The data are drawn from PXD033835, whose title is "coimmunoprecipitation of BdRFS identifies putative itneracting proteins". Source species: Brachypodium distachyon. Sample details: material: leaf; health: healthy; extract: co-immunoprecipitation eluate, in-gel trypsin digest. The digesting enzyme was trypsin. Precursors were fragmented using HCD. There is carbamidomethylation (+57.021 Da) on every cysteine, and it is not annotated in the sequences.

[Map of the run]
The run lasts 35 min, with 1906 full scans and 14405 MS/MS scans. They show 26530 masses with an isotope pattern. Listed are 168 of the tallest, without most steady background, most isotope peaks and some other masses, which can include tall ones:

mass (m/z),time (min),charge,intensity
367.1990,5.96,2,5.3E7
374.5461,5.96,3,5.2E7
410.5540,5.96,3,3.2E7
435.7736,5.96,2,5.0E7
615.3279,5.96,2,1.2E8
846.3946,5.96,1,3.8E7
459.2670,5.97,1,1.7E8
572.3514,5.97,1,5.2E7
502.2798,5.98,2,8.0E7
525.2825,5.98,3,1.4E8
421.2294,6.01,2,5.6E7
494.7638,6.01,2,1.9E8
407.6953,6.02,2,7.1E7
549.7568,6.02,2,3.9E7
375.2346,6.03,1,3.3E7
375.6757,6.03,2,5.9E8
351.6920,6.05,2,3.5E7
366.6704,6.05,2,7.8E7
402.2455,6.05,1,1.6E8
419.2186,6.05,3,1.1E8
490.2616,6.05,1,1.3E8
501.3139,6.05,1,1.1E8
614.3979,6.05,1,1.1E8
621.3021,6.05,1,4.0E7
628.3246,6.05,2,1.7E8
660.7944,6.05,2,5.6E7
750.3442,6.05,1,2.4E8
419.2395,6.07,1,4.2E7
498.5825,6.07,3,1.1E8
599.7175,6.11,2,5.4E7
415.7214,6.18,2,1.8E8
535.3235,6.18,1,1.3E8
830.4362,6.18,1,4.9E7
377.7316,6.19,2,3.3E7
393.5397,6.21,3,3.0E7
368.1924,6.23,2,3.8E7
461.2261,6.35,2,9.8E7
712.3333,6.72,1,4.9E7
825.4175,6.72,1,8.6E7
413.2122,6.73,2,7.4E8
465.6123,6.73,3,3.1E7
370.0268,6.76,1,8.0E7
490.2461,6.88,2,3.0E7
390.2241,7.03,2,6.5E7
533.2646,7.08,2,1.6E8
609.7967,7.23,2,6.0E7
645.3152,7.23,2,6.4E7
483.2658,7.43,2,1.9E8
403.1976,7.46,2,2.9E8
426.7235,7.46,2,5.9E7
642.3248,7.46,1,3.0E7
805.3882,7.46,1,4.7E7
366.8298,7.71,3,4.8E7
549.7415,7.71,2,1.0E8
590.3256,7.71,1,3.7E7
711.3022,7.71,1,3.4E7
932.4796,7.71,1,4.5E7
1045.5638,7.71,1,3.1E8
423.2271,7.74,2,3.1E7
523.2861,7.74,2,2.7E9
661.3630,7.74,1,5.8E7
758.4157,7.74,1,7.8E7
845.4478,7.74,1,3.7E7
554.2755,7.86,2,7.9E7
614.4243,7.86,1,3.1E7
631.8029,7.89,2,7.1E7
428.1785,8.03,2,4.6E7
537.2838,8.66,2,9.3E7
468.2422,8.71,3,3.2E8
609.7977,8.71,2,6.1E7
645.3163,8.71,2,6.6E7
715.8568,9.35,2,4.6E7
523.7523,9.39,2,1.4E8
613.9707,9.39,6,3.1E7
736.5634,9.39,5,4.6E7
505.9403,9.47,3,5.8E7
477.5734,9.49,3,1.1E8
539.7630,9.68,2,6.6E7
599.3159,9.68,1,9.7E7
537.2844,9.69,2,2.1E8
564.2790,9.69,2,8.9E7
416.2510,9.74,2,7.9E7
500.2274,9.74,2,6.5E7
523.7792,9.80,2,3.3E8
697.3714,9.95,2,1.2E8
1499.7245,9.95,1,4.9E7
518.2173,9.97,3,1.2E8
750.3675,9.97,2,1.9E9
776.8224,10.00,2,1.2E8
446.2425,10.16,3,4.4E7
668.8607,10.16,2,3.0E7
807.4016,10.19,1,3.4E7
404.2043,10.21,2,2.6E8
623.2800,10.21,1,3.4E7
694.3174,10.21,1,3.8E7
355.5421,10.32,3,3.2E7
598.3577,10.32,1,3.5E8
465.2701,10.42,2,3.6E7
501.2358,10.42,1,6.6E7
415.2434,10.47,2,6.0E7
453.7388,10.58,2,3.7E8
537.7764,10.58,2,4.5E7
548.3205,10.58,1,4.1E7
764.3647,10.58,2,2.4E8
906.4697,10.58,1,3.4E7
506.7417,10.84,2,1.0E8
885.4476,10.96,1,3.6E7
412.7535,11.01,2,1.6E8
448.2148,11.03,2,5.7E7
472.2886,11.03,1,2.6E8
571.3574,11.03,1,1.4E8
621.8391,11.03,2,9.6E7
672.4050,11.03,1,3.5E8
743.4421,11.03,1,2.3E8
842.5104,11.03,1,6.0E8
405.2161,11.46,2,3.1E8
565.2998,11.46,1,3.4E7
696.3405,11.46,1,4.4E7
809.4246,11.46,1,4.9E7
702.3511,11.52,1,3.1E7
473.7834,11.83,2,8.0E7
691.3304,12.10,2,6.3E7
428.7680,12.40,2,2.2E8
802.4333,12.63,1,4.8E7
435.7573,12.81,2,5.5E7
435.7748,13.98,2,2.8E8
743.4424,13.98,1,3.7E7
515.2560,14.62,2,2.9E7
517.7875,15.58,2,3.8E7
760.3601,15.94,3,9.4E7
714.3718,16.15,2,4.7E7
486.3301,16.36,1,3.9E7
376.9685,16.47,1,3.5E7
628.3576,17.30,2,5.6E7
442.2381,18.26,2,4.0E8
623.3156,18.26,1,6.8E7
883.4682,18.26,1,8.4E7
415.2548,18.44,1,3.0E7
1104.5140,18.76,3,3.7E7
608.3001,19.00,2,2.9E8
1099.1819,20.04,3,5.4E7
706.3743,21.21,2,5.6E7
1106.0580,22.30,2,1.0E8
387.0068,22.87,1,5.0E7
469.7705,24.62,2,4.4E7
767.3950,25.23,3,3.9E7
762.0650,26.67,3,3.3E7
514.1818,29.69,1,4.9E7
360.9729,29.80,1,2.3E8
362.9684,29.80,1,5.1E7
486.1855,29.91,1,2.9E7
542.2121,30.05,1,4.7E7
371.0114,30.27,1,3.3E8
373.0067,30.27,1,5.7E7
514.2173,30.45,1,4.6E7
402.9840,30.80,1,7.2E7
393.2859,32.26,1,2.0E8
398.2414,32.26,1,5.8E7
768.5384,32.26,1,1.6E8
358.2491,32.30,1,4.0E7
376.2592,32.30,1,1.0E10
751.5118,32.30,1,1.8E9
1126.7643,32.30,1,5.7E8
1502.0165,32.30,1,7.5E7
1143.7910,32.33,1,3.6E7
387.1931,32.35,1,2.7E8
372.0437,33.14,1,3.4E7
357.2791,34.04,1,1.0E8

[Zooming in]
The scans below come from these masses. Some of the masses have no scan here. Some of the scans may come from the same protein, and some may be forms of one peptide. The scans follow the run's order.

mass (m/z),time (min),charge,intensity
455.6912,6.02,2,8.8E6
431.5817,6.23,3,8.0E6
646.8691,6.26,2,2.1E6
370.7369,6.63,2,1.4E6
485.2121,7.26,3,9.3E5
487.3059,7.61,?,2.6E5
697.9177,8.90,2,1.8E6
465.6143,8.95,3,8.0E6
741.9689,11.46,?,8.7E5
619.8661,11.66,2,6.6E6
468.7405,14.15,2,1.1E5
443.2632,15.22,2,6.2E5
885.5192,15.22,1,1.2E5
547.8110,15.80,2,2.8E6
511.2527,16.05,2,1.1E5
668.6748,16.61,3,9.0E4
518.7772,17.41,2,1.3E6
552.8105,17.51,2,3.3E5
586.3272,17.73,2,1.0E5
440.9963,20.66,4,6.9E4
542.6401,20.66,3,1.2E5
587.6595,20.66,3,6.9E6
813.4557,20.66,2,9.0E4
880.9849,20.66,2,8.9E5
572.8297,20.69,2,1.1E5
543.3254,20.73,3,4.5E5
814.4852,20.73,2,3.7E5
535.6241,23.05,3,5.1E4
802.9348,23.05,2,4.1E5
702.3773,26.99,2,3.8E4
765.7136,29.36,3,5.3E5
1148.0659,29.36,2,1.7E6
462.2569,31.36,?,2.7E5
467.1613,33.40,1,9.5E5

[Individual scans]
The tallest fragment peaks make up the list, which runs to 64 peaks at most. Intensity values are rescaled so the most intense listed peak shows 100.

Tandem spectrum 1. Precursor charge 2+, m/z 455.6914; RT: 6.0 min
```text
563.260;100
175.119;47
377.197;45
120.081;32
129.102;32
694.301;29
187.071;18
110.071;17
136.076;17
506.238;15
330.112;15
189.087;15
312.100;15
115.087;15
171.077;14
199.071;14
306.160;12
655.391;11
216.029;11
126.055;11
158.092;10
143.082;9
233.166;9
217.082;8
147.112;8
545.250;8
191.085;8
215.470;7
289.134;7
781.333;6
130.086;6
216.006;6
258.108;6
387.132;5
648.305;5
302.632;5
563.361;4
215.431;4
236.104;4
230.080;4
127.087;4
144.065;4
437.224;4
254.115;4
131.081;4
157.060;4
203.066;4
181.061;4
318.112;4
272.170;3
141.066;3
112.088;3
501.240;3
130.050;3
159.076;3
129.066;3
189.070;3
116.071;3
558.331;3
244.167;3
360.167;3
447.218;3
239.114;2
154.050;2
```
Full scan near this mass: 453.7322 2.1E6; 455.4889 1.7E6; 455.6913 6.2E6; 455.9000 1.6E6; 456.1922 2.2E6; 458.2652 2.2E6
Suggested sequence: ESMGEAMR
Est. probability: 99%
From: V-type proton ATPase subunit D (LOC100824871, I1J2G8)
Matched peaks: 112.088: imm(R-NH3) | 158.092: y1-NH3 | 159.076: internal GE-CO | 175.119: y1 | 187.071: internal GE | 189.070: internal MG | 189.087: a2 | 199.071: b2-H2O | 217.082: b2 | 258.108: internal GEA | 289.134: y2-NH3 | 306.160: y2 | 318.112: internal MGE | 330.112: b3-H2O | 360.167: y3-NH3 | 377.197: y3 | 387.132: b4-H2O | 506.238: y4 | 545.250: y5-H2O | 563.260: y5 | 694.301: y6 | 781.333: y7

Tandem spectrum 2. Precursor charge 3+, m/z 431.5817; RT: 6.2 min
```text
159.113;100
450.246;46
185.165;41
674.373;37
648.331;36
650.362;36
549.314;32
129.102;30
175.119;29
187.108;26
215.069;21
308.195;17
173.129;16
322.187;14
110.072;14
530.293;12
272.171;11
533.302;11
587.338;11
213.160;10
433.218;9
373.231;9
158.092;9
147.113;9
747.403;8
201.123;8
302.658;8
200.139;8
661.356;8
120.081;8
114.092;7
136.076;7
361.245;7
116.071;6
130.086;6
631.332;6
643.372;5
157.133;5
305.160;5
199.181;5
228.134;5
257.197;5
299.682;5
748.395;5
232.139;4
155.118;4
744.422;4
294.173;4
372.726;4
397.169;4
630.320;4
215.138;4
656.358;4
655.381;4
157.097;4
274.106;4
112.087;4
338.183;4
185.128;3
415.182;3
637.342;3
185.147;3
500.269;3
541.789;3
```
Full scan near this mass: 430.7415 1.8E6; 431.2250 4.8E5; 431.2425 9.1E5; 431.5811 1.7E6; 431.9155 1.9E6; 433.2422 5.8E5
Suggested sequence: KKSDALTVQFR
Est. probability: 99%
From: V-type proton ATPase subunit D (LOC100824871, I1J2G8)
Matched peaks: 112.087: imm(R-NH3) | 120.081: imm(F) | 129.102: b2++ | 158.092: y1-NH3 | 175.119: y1 | 257.197: b2 | 305.160: y2-NH3 | 322.187: y2 | 433.218: y3-NH3 | 450.246: y3 | 530.293: b5 | 549.314: y4 | 643.372: b6 | 650.362: y5 | 744.422: b7

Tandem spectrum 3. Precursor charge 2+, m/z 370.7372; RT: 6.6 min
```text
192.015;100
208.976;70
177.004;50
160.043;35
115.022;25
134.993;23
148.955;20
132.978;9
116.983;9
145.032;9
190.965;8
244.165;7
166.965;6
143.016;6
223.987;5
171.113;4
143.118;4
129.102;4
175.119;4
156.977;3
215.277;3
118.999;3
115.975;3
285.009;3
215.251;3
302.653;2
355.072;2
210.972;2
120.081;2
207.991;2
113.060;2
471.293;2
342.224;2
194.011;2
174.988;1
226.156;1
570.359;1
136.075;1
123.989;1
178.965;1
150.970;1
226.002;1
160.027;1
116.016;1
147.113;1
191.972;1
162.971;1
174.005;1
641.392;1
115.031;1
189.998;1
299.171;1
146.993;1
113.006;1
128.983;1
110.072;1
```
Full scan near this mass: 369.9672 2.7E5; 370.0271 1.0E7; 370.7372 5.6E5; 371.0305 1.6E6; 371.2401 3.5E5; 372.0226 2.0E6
Suggested sequence: VAVAGVPK
Est. probability: 90%
From: ATP-dependent 6-phosphofructokinase (LOC100821809, I1HHF2)
Matched peaks: 129.102: y1-H2O | 143.118: a2 | 147.113: y1 | 171.113: b2 | 226.156: y2-H2O | 244.165: y2 | 471.293: y5 | 570.359: y6 | 641.392: y7

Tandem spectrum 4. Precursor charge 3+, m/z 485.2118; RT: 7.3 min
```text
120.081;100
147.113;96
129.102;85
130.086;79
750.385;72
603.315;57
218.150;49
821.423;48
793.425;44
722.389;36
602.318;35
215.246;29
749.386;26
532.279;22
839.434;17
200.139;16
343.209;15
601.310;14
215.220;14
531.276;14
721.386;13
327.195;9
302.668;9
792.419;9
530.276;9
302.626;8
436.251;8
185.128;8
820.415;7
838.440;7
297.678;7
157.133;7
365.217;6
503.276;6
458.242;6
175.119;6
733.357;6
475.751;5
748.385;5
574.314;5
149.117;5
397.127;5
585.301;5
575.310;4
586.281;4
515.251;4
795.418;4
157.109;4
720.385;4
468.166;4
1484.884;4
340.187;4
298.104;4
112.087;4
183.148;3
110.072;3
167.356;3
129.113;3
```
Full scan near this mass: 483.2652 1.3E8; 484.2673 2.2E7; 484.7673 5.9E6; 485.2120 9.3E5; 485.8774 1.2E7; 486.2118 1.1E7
Suggested sequence: unidentified

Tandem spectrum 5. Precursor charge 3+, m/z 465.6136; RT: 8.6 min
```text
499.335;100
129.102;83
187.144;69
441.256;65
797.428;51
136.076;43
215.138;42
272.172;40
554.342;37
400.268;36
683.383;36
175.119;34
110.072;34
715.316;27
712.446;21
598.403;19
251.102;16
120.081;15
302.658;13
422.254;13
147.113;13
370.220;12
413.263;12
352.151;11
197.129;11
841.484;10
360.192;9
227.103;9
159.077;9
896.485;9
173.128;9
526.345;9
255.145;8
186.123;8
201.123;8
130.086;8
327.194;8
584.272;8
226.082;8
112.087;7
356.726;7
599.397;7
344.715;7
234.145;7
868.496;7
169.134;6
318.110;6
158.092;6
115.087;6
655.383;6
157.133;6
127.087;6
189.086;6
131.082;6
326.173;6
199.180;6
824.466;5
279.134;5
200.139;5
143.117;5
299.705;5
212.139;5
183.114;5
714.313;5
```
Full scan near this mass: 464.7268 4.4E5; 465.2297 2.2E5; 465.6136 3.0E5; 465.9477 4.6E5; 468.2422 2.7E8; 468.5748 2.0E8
Suggested sequence: RVNALENVVKPR
Est. probability: 99%
From: V-type proton ATPase subunit D (LOC100824871, I1J2G8)
Matched peaks: 112.087: imm(R-NH3) | 158.092: y1-NH3 | 175.119: y1 | 255.145: y2-NH3 | 272.172: y2 | 299.705: y5++ | 356.726: y6++ | 370.220: b3 | 400.268: y3 | 413.263: a4 | 441.256: b4 | 499.335: y4 | 526.345: a5 | 554.342: b5 | 598.403: y5 | 655.383: a6 | 683.383: b6 | 712.446: y6 | 797.428: b7 | 824.466: y7-NH3 | 841.484: y7

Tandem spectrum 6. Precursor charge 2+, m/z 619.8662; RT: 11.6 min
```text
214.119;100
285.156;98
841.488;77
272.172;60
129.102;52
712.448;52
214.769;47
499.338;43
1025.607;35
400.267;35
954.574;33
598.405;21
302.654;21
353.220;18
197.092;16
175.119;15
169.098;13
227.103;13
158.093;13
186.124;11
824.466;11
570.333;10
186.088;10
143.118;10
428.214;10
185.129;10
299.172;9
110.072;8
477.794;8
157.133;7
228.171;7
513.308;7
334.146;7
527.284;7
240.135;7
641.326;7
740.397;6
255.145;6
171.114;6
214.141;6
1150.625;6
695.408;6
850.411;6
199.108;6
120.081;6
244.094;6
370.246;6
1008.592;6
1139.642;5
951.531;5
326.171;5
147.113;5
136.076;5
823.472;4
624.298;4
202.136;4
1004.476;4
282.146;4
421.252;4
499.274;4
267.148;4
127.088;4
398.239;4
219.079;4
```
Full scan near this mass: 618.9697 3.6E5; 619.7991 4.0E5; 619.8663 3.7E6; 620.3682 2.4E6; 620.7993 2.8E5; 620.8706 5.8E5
Against scan 5, this peptide measures about 156.10 Da lighter. Shared peaks include scan 5's y1, y2, y3, y4, y5, y6 and y7. Moved by the same mass: that scan's b3 to 214.119 (b2 here), b4 to 285.156 (b3 here), b5 to 398.239 (b4 here), b6 to 527.284 (b5 here), b7 to 641.326 (b6 here).
Suggested sequence: VNALENVVKPR
Est. probability: 99%
From: V-type proton ATPase subunit D (LOC100824871, I1J2G8)
Matched peaks: 157.133: internal AL-CO | 158.093: y1-NH3 | 175.119: y1 | 185.129: internal AL | 186.088: internal NA | 186.124: a2 | 197.092: b2-NH3 | 214.119: b2 | 228.171: internal VK | 244.094: internal EN | 255.145: y2-NH3 | 267.148: b3-H2O | 272.172: y2 | 285.156: b3 | 299.172: internal NAL | 370.246: a4 | 398.239: b4 | 400.267: y3 | 421.252: y7++ | 428.214: internal NALE | 477.794: y8++ | 499.338: y4 | 513.308: y9++ | 527.284: b5 | 570.333: y10++ | 598.405: y5 | 624.298: b6-NH3 | 641.326: b6 | 712.448: y6 | 740.397: b7 | 823.472: y7-H2O | 824.466: y7-NH3 | 841.488: y7 | 954.574: y8 | 1008.592: y9-NH3 | 1025.607: y9 | 1139.642: y10

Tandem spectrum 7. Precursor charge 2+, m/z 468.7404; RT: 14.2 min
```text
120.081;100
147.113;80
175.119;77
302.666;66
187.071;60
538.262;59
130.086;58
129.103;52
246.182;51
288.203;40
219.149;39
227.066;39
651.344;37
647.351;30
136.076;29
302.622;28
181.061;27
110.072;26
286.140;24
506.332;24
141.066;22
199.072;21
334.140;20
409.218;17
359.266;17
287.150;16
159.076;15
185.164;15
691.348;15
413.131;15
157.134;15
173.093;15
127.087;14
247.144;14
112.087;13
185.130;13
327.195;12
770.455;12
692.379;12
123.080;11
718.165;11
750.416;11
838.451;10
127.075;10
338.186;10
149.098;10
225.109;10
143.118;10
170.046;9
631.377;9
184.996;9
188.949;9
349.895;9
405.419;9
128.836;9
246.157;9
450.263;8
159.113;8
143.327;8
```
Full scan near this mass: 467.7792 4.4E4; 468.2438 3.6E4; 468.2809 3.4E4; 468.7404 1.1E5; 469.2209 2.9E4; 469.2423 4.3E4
Suggested sequence: ADVLEAYR
Est. probability: 90%
From: MGS-like domain-containing protein (LOC100832978, A0A2K2CXY7)
Matched peaks: 112.087: imm(R-NH3) | 136.076: imm(Y) | 159.076: a2 | 175.119: y1 | 187.071: b2 | 286.140: b3 | 338.186: y2 | 409.218: y3 | 538.262: y4 | 651.344: y5 | 750.416: y6

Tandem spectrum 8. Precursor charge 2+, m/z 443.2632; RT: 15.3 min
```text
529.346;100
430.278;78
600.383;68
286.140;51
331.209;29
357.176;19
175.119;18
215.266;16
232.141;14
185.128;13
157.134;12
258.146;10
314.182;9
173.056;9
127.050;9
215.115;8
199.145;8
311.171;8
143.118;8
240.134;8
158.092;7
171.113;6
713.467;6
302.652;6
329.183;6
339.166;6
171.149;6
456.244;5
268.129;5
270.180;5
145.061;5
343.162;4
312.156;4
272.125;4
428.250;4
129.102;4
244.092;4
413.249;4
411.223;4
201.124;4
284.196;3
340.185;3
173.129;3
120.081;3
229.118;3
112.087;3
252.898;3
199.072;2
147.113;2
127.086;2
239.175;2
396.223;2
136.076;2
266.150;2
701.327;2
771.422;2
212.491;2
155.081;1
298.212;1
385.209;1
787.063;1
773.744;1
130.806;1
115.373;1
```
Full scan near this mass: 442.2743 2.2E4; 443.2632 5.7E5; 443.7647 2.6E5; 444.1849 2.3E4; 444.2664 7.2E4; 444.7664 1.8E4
Suggested sequence: GDLAVVVGR
Est. probability: 99%
From: Nucleoside diphosphate kinase (NDPK4, V9NBF1)
Matched peaks: 112.087: imm(R-NH3) | 143.118: internal AV-CO | 145.061: a2 | 157.134: internal LA-CO | 158.092: y1-NH3 | 171.113: internal AV | 171.149: internal VV-CO | 173.056: b2 | 175.119: y1 | 185.128: internal LA | 199.145: internal VV | 201.124: internal DL-CO | 215.115: y2-NH3 | 229.118: internal DL | 232.141: y2 | 258.146: a3 | 268.129: b3-H2O | 270.180: internal AVV | 284.196: internal LAV | 286.140: b3 | 298.212: internal VVV | 314.182: y3-NH3 | 329.183: a4 | 331.209: y3 | 339.166: b4-H2O | 357.176: b4 | 413.249: y4-NH3 | 428.250: a5 | 430.278: y4 | 456.244: b5 | 529.346: y5 | 600.383: y6 | 713.467: y7

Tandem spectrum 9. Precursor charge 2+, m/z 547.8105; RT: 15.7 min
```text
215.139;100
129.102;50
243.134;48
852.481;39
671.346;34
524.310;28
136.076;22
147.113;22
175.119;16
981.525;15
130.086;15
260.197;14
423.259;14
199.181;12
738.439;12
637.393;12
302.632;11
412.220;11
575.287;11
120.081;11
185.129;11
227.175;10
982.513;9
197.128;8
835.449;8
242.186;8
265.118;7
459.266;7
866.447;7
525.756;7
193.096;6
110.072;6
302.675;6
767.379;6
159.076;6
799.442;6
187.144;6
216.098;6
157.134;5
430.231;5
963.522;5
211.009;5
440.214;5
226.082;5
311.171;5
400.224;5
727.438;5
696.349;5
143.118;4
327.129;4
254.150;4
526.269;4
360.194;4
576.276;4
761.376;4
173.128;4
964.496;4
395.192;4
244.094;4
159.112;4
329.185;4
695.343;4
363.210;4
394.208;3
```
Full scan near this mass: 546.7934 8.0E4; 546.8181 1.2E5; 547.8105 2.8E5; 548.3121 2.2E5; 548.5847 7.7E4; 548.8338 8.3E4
Suggested sequence: LENTITYIK
Est. probability: 99%
From: V-type proton ATPase subunit D (LOC100824871, I1J2G8)
Matched peaks: 129.102: y1-H2O | 130.086: y1-NH3 | 136.076: imm(Y) | 147.113: y1 | 215.139: a2 | 216.098: internal NT | 226.082: internal EN-H2O | 242.186: y2-H2O | 243.134: b2 | 244.094: internal EN | 260.197: y2 | 265.118: internal TY | 329.185: a3 | 423.259: y3 | 430.231: internal NTIT | 440.214: b4-H2O | 524.310: y4 | 637.393: y5 | 738.439: y6 | 835.449: y7-NH3 | 852.481: y7 | 963.522: y8-H2O | 964.496: y8-NH3 | 981.525: y8

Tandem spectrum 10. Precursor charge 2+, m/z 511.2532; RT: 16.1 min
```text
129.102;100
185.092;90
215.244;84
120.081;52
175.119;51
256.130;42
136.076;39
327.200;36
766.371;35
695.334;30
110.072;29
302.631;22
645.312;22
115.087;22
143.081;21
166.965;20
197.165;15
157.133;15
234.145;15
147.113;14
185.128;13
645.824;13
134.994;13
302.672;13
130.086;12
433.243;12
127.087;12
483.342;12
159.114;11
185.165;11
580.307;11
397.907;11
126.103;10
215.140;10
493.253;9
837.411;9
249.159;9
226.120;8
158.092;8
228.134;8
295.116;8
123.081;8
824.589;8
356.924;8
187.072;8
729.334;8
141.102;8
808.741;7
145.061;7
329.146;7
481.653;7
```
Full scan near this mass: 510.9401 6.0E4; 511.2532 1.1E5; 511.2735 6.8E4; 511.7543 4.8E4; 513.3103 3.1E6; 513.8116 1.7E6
Suggested sequence: [Acetyl]-AAAADFAQSK
Est. probability: 99%
From: tRNA-binding domain-containing protein (BRADI_2g53530v3, A0A2K2DFT3)
Matched peaks: 120.081: imm(F) | 129.102: y1-H2O | 130.086: y1-NH3 | 147.113: y1 | 185.092: b2 | 228.134: a3 | 234.145: y2 | 256.130: b3 | 329.146: internal AAAD | 433.243: y4 | 580.307: y5 | 695.334: y6 | 766.371: y7 | 837.411: y8

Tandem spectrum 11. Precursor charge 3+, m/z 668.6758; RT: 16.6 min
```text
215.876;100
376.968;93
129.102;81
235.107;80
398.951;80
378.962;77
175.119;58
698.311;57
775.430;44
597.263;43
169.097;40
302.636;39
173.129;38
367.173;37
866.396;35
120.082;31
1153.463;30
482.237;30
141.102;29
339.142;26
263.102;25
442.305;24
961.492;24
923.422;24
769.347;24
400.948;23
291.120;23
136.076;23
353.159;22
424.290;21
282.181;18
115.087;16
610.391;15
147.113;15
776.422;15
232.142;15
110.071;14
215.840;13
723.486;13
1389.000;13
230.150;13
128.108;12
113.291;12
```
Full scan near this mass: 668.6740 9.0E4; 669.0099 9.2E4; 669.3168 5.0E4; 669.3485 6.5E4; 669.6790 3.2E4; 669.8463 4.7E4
Suggested sequence: VTKLPALQDDGPATDSYGR
Est. probability: 99%
From: RNA helicase (LOC100823441, I1GLD2)
Matched peaks: 136.076: imm(Y) | 173.129: a2 | 175.119: y1 | 232.142: y2 | 282.181: internal LPA | 424.290: b4-H2O | 442.305: b4 | 482.237: y4 | 597.263: y5 | 610.391: b6 | 698.311: y6 | 723.486: b7 | 769.347: y7 | 866.396: y8 | 923.422: y9 | 1153.463: y11

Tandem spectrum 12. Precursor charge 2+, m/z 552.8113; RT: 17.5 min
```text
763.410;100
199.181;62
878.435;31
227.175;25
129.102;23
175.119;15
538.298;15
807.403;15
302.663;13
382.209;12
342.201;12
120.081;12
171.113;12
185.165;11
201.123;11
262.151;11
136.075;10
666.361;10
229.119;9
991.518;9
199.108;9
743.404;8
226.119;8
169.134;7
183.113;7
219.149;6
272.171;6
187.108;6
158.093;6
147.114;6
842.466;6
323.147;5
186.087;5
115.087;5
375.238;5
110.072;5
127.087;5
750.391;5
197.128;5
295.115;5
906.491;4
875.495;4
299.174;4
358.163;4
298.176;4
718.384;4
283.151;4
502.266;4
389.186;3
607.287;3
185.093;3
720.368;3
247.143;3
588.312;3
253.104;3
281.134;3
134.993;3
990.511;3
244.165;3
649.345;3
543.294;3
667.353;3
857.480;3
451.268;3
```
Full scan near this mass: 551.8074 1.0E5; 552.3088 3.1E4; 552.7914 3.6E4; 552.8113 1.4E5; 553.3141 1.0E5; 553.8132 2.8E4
Suggested sequence: ILDPQYLSR
Est. probability: 99%
From: Heparanase-like protein 1 (LOC100827936, I1IH66)
Matched peaks: 136.075: imm(Y) | 158.093: y1-NH3 | 175.119: y1 | 183.113: internal LS-H2O | 199.181: a2 | 201.123: internal LS | 226.119: internal PQ | 227.175: b2 | 229.119: internal LD | 262.151: y2 | 342.201: b3 | 375.238: y3 | 382.209: y6++ | 502.266: internal PQYL | 538.298: y4 | 666.361: y5 | 763.410: y6 | 878.435: y7 | 991.518: y8
Likely co-fragmented peptide: TPVSLDM[Oxidation]LGR/2 at m/z 552.79, with 199.108: b2 | 298.176: b3 | 607.287: y5 | 720.368: y6 | 807.403: y7

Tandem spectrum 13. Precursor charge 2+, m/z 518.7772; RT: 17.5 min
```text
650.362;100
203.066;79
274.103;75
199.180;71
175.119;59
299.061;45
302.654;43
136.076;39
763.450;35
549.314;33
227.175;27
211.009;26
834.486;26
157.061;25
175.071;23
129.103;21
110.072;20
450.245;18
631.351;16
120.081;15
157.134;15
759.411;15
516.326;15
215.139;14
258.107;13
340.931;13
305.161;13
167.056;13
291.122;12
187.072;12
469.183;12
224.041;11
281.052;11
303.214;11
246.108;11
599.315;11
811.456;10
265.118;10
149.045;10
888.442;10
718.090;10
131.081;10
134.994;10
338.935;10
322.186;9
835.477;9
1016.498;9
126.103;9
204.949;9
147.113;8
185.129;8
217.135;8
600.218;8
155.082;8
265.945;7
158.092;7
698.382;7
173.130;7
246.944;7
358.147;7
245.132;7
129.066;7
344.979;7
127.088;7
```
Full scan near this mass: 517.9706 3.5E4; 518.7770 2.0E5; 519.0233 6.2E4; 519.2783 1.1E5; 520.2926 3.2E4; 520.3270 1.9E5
Relative to scan 2, the neutral mass is about 256.18 Da lighter. The peaks in common include scan 2's y1, y2, y3, y4 and y5. Moved by the same mass: that scan's b5 to 274.103 (b3 here).
Suggested sequence: SDALTVQFR
Est. probability: 99%
From: V-type proton ATPase subunit D (LOC100824871, I1J2G8)
Matched peaks: 120.081: imm(F) | 157.134: internal AL-CO | 158.092: y1-NH3 | 175.071: a2 | 175.119: y1 | 185.129: internal AL | 187.072: internal DA | 203.066: b2 | 215.139: internal LT | 246.108: a3 | 274.103: b3 | 305.161: y2-NH3 | 322.186: y2 | 450.245: y3 | 549.314: y4 | 650.362: y5 | 763.450: y6 | 834.486: y7

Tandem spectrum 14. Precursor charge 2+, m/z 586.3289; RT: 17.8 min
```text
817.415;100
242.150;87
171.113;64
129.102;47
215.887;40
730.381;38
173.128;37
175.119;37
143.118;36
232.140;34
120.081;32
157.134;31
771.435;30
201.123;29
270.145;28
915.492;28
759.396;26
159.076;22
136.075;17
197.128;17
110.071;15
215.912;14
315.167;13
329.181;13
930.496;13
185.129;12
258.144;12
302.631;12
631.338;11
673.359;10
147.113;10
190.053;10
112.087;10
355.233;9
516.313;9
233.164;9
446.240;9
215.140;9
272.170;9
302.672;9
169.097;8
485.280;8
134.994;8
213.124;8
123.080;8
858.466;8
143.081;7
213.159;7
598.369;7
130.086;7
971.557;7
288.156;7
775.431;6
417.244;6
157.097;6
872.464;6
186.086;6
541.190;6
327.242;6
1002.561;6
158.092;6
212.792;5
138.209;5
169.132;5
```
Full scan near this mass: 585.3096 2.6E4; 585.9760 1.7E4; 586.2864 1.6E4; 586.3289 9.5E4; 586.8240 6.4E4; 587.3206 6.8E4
Suggested sequence: GLAISGGGIVDGR
Est. probability: 50%
Competing matches: GLALSGGGIVDGR, probability 50%
The I/L forms fit the peaks equally well.
From: Polygalacturonase (LOC100821496, I1HGZ3)
Matched peaks (first sequence): 112.087: imm(R-NH3) | 143.118: a2 | 158.092: y1-NH3 | 171.113: b2 | 175.119: y1 | 232.140: y2 | 242.150: b3 | 258.144: internal ISG | 315.167: internal ISGG | 327.242: a4 | 329.181: internal AISG | 355.233: b4 | 446.240: y4 | 673.359: y7 | 730.381: y8 | 817.415: y9 | 930.496: y10

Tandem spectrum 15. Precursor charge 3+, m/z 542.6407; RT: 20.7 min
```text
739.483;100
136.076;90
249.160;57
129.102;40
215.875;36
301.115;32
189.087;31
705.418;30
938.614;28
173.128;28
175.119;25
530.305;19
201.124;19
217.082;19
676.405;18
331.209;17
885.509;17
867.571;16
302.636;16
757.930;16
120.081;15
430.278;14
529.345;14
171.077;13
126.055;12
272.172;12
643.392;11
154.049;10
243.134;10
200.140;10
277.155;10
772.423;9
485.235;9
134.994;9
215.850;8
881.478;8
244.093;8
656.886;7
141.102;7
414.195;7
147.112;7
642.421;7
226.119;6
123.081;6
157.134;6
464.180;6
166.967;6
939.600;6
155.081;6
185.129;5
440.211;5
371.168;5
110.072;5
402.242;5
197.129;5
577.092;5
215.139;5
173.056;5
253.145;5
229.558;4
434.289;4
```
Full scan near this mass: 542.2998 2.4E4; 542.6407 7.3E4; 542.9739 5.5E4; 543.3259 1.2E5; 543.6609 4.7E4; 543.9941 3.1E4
Compared with scan 8, the neutral mass is about 740.39 Da heavier. Shared peaks include that scan's y1, y3, y4 and y5.
Suggested sequence: SEPGTIRGDLAVVVGR
Est. probability: 90%
From: Nucleoside diphosphate kinase (NDPK4, V9NBF1)
Matched peaks: 175.119: y1 | 189.087: a2 | 217.082: b2 | 331.209: y3 | 430.278: y4 | 529.345: y5 | 656.886: y13++ | 705.418: y14++ | 885.509: y9

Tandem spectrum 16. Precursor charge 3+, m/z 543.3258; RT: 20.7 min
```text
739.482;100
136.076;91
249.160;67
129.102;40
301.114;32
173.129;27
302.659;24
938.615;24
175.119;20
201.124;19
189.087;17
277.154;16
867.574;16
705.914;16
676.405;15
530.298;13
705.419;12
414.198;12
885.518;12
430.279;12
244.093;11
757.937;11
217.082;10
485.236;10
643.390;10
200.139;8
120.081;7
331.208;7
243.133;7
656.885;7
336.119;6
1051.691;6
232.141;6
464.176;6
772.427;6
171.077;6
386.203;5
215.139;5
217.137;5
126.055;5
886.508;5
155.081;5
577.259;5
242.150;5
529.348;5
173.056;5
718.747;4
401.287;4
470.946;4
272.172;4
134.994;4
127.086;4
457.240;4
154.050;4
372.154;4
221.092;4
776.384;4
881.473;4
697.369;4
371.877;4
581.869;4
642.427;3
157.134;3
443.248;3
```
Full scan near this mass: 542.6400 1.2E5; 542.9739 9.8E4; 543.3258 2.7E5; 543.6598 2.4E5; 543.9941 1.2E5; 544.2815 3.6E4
Suggested sequence: IYGDQLAKPGAIIIR
Est. probability: 99%
From: Large ribosomal subunit protein bL27c (BRADI_2g59210v3, I1HUQ6)
Matched peaks: 127.086: internal PG-CO | 136.076: imm(Y) | 155.081: internal PG | 173.056: internal GD | 175.119: y1 | 200.139: internal AK | 221.092: internal YG | 242.150: internal QL | 244.093: internal DQ | 249.160: a2 | 277.154: b2 | 301.114: internal GDQ | 336.119: internal YGD | 401.287: y3 | 414.198: internal GDQL | 464.176: internal YGDQ | 577.259: b5 | 581.869: y11-NH3++ | 642.427: y6 | 676.405: y13++ | 739.482: y7 | 757.937: y14++ | 867.574: y8 | 938.615: y9 | 1051.691: y10

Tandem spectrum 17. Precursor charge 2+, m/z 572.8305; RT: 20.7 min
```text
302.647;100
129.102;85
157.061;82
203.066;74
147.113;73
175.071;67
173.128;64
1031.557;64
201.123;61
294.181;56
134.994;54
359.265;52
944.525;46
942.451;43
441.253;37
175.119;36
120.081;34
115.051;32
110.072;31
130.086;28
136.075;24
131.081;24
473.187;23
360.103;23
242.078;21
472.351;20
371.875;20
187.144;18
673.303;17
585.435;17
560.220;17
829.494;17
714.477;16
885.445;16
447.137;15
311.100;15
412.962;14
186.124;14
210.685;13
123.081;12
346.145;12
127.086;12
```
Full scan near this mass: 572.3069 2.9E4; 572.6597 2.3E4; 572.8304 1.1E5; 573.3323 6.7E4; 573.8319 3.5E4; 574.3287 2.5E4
Suggested sequence: ISDDEIILVK
Est. probability: 99%
From: T-complex protein 1 subunit alpha (LOC100836301, I1J0D3)
Matched peaks: 129.102: y1-H2O | 130.086: y1-NH3 | 147.113: y1 | 173.128: a2 | 201.123: b2 | 359.265: y3 | 360.103: internal DDE | 447.137: internal SDDE | 472.351: y4 | 473.187: internal DDEI | 560.220: b5 | 585.435: y5 | 673.303: b6 | 714.477: y6 | 829.494: y7 | 944.525: y8 | 1031.557: y9

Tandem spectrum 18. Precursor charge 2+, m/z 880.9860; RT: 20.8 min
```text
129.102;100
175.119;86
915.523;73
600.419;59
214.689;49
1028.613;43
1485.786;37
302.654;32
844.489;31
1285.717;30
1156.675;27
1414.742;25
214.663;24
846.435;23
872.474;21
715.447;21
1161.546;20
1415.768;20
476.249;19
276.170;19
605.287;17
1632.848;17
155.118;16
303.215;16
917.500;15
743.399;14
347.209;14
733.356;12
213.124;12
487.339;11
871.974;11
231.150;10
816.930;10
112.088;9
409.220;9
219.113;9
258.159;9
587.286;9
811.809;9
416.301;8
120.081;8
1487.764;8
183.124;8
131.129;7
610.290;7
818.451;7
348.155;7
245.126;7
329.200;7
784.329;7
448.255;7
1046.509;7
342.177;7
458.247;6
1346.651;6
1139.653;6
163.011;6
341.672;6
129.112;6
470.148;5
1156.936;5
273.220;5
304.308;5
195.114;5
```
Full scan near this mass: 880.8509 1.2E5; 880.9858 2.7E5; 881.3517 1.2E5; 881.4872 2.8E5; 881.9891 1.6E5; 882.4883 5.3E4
Suggested sequence: KFAEEQLAEDLALKR
Est. probability: 99%
From: V-type proton ATPase subunit D (LOC100824871, I1J2G8)
Matched peaks: 112.088: imm(R-NH3) | 120.081: imm(F) | 129.112: imm(R) | 175.119: y1 | 219.113: internal FA | 258.159: b2-H2O | 276.170: b2 | 303.215: y2 | 329.200: b3-H2O | 347.209: b3 | 348.155: internal FAE | 416.301: y3 | 448.255: a4 | 458.247: b4-H2O | 476.249: b4 | 487.339: y4 | 587.286: b5-H2O | 600.419: y5 | 605.287: b5 | 715.447: y6 | 733.356: b6 | 743.399: y13++ | 816.930: y14++ | 844.489: y7 | 846.435: b7 | 871.974: parent-H2O++ | 872.474: parent-NH3++ | 915.523: y8 | 1028.613: y9 | 1046.509: b9 | 1139.653: y10-NH3 | 1156.675: y10 | 1161.546: b10 | 1285.717: y11 | 1414.742: y12 | 1485.786: y13 | 1632.848: y14

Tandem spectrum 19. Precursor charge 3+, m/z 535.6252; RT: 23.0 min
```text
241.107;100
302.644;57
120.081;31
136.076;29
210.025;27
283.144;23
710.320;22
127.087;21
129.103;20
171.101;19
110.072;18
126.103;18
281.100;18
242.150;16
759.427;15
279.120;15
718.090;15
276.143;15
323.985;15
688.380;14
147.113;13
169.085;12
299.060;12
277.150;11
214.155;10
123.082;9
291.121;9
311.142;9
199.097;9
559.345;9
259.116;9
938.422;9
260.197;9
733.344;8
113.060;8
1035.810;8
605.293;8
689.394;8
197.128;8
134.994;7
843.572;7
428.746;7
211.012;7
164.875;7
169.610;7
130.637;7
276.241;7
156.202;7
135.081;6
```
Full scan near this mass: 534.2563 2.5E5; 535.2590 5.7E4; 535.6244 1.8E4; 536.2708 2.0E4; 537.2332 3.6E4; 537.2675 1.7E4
Compared with scan 18, the neutral mass is about 156.10 Da lighter. Shared peaks include that scan's b5 and b6. Moved by the same mass: that scan's y2 to 147.113 (y1 here), y3 to 260.197 (y2 here), y6 to 559.345 (y5 here), y8 to 759.427 (y7 here).
Suggested sequence: KFAEEQLAEDLALK
Est. probability: 90%
From: V-type proton ATPase subunit D (LOC100824871, I1J2G8)
Matched peaks: 120.081: imm(F) | 129.103: y1-H2O | 147.113: y1 | 260.197: y2 | 559.345: y5 | 605.293: b5 | 733.344: b6 | 759.427: y7

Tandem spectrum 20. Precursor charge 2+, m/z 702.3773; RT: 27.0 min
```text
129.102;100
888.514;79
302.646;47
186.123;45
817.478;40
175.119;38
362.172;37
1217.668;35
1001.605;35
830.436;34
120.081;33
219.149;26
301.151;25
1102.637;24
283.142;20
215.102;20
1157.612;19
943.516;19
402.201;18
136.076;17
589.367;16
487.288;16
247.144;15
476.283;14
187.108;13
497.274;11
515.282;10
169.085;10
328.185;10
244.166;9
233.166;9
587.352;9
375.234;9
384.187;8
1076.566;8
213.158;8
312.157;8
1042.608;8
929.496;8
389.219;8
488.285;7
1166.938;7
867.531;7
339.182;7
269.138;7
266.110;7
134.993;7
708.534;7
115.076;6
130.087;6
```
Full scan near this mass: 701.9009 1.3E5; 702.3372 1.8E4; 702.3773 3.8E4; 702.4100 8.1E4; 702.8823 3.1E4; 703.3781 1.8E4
Suggested sequence: VFDVLNEVVVDR
Est. probability: 90%
From: NAD(+) kinase (LOC100826077, I1IMU6)
Matched peaks: 120.081: imm(F) | 175.119: y1 | 219.149: a2 | 247.144: b2 | 328.185: internal DVL | 362.172: b3 | 389.219: y3 | 488.285: y4 | 587.352: y5 | 830.436: y7 | 943.516: y8 | 1042.608: y9 | 1157.612: y10

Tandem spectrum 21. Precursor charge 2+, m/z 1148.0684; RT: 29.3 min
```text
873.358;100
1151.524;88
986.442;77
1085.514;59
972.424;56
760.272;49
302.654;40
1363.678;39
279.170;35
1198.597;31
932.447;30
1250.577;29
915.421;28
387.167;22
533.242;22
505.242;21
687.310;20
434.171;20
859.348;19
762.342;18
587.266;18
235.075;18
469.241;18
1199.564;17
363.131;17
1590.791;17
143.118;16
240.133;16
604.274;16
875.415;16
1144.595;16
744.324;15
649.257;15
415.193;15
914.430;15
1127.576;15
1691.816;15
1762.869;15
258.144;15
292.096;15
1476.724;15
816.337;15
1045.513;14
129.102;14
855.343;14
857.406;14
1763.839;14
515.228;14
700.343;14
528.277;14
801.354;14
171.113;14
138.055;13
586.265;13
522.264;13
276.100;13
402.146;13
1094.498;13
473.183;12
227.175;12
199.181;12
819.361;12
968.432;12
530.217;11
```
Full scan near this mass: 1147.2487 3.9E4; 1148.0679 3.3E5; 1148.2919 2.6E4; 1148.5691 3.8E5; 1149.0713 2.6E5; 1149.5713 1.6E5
Suggested sequence: GISM[Oxidation]GAATNILVGGGDKDDDIIF
Est. probability: 99%
From: V-type proton ATPase subunit D (LOC100824871, I1J2G8)
Matched peaks: 143.118: a2 | 171.113: b2 | 240.133: b3-H2O | 258.144: b3 | 276.100: internal M[Oxidation]GA | 279.170: y2 | 292.096: internal SM[Oxidation]G | 363.131: internal SM[Oxidation]GA | 387.167: b4-H2O | 469.241: b6-CH4SO | 505.242: a6 | 515.228: b6-H2O | 533.242: b6 | 586.265: b7-H2O | 604.274: b7 | 687.310: b8-H2O | 801.354: b9-H2O | 819.361: b9 | 914.430: b10-H2O | 915.421: b10-NH3 | 932.447: b10 | 1094.498: y10 | 1127.576: b12-NH3 | 1144.595: b12 | 1151.524: y11 | 1250.577: y12 | 1363.678: y13 | 1590.791: y15 | 1691.816: y16 | 1762.869: y17

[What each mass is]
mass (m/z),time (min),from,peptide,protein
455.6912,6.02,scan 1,ESMGEAMR,V-type proton ATPase subunit D (I1J2G8)
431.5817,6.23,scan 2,KKSDALTVQFR,V-type proton ATPase subunit D (I1J2G8)
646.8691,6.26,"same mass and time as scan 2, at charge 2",KKSDALTVQFR,V-type proton ATPase subunit D (I1J2G8)
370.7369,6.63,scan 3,VAVAGVPK,ATP-dependent 6-phosphofructokinase (I1HHF2)
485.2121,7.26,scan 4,unknown,-
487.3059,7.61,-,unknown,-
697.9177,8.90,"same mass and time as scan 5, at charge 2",RVNALENVVKPR,V-type proton ATPase subunit D (I1J2G8)
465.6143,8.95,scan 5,RVNALENVVKPR,V-type proton ATPase subunit D (I1J2G8)
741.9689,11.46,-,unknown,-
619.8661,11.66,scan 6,VNALENVVKPR,V-type proton ATPase subunit D (I1J2G8)
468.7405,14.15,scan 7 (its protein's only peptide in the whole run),ADVLEAYR,MGS-like domain-containing protein (A0A2K2CXY7) (rests on one peptide)
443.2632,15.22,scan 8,GDLAVVVGR,NDPK4
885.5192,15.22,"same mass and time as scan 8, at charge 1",GDLAVVVGR,NDPK4
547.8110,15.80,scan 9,LENTITYIK,V-type proton ATPase subunit D (I1J2G8)
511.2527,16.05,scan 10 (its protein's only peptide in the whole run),[Acetyl]-AAAADFAQSK,tRNA-binding domain-containing protein (A0A2K2DFT3) (rests on one peptide)
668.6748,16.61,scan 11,VTKLPALQDDGPATDSYGR,RNA helicase (I1GLD2)
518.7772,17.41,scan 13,SDALTVQFR,V-type proton ATPase subunit D (I1J2G8)
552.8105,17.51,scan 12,ILDPQYLSR,Heparanase-like protein 1 (I1IH66)
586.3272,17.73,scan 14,GLAISGGGIVDGR (I or L uncertain),Polygalacturonase (I1HGZ3)
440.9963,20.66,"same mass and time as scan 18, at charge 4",KFAEEQLAEDLALKR,V-type proton ATPase subunit D (I1J2G8)
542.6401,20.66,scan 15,SEPGTIRGDLAVVVGR,NDPK4
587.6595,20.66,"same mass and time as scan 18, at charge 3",KFAEEQLAEDLALKR,V-type proton ATPase subunit D (I1J2G8)
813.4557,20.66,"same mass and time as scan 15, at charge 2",SEPGTIRGDLAVVVGR,NDPK4
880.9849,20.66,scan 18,KFAEEQLAEDLALKR,V-type proton ATPase subunit D (I1J2G8)
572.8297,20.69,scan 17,ISDDEIILVK,T-complex protein 1 subunit alpha (I1J0D3)
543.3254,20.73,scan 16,IYGDQLAKPGAIIIR,Large ribosomal subunit protein bL27c (I1HUQ6)
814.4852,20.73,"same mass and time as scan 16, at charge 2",IYGDQLAKPGAIIIR,Large ribosomal subunit protein bL27c (I1HUQ6)
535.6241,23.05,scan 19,KFAEEQLAEDLALK,V-type proton ATPase subunit D (I1J2G8)
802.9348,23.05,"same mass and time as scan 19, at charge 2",KFAEEQLAEDLALK,V-type proton ATPase subunit D (I1J2G8)
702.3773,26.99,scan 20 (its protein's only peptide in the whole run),VFDVLNEVVVDR,NAD(+) kinase (I1IMU6) (rests on one peptide)
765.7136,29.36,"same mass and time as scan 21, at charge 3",GISM[Oxidation]GAATNILVGGGDKDDDIIF,V-type proton ATPase subunit D (I1J2G8)
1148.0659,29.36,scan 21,GISM[Oxidation]GAATNILVGGGDKDDDIIF,V-type proton ATPase subunit D (I1J2G8)
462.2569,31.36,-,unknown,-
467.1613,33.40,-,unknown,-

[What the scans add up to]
- Scans 1, 2, 5, 6, 9, 13, 18, 19 and 21: 9 peptides of V-type proton ATPase subunit D (LOC100824871, I1J2G8). These scans cover residues 36-46, 57-64, 179-199 and 233-270 of its 270 residues.
- Scans 8 and 15: 2 peptides of Nucleoside diphosphate kinase (NDPK4, V9NBF1). These scans cover residues 188-203 of its 243 residues.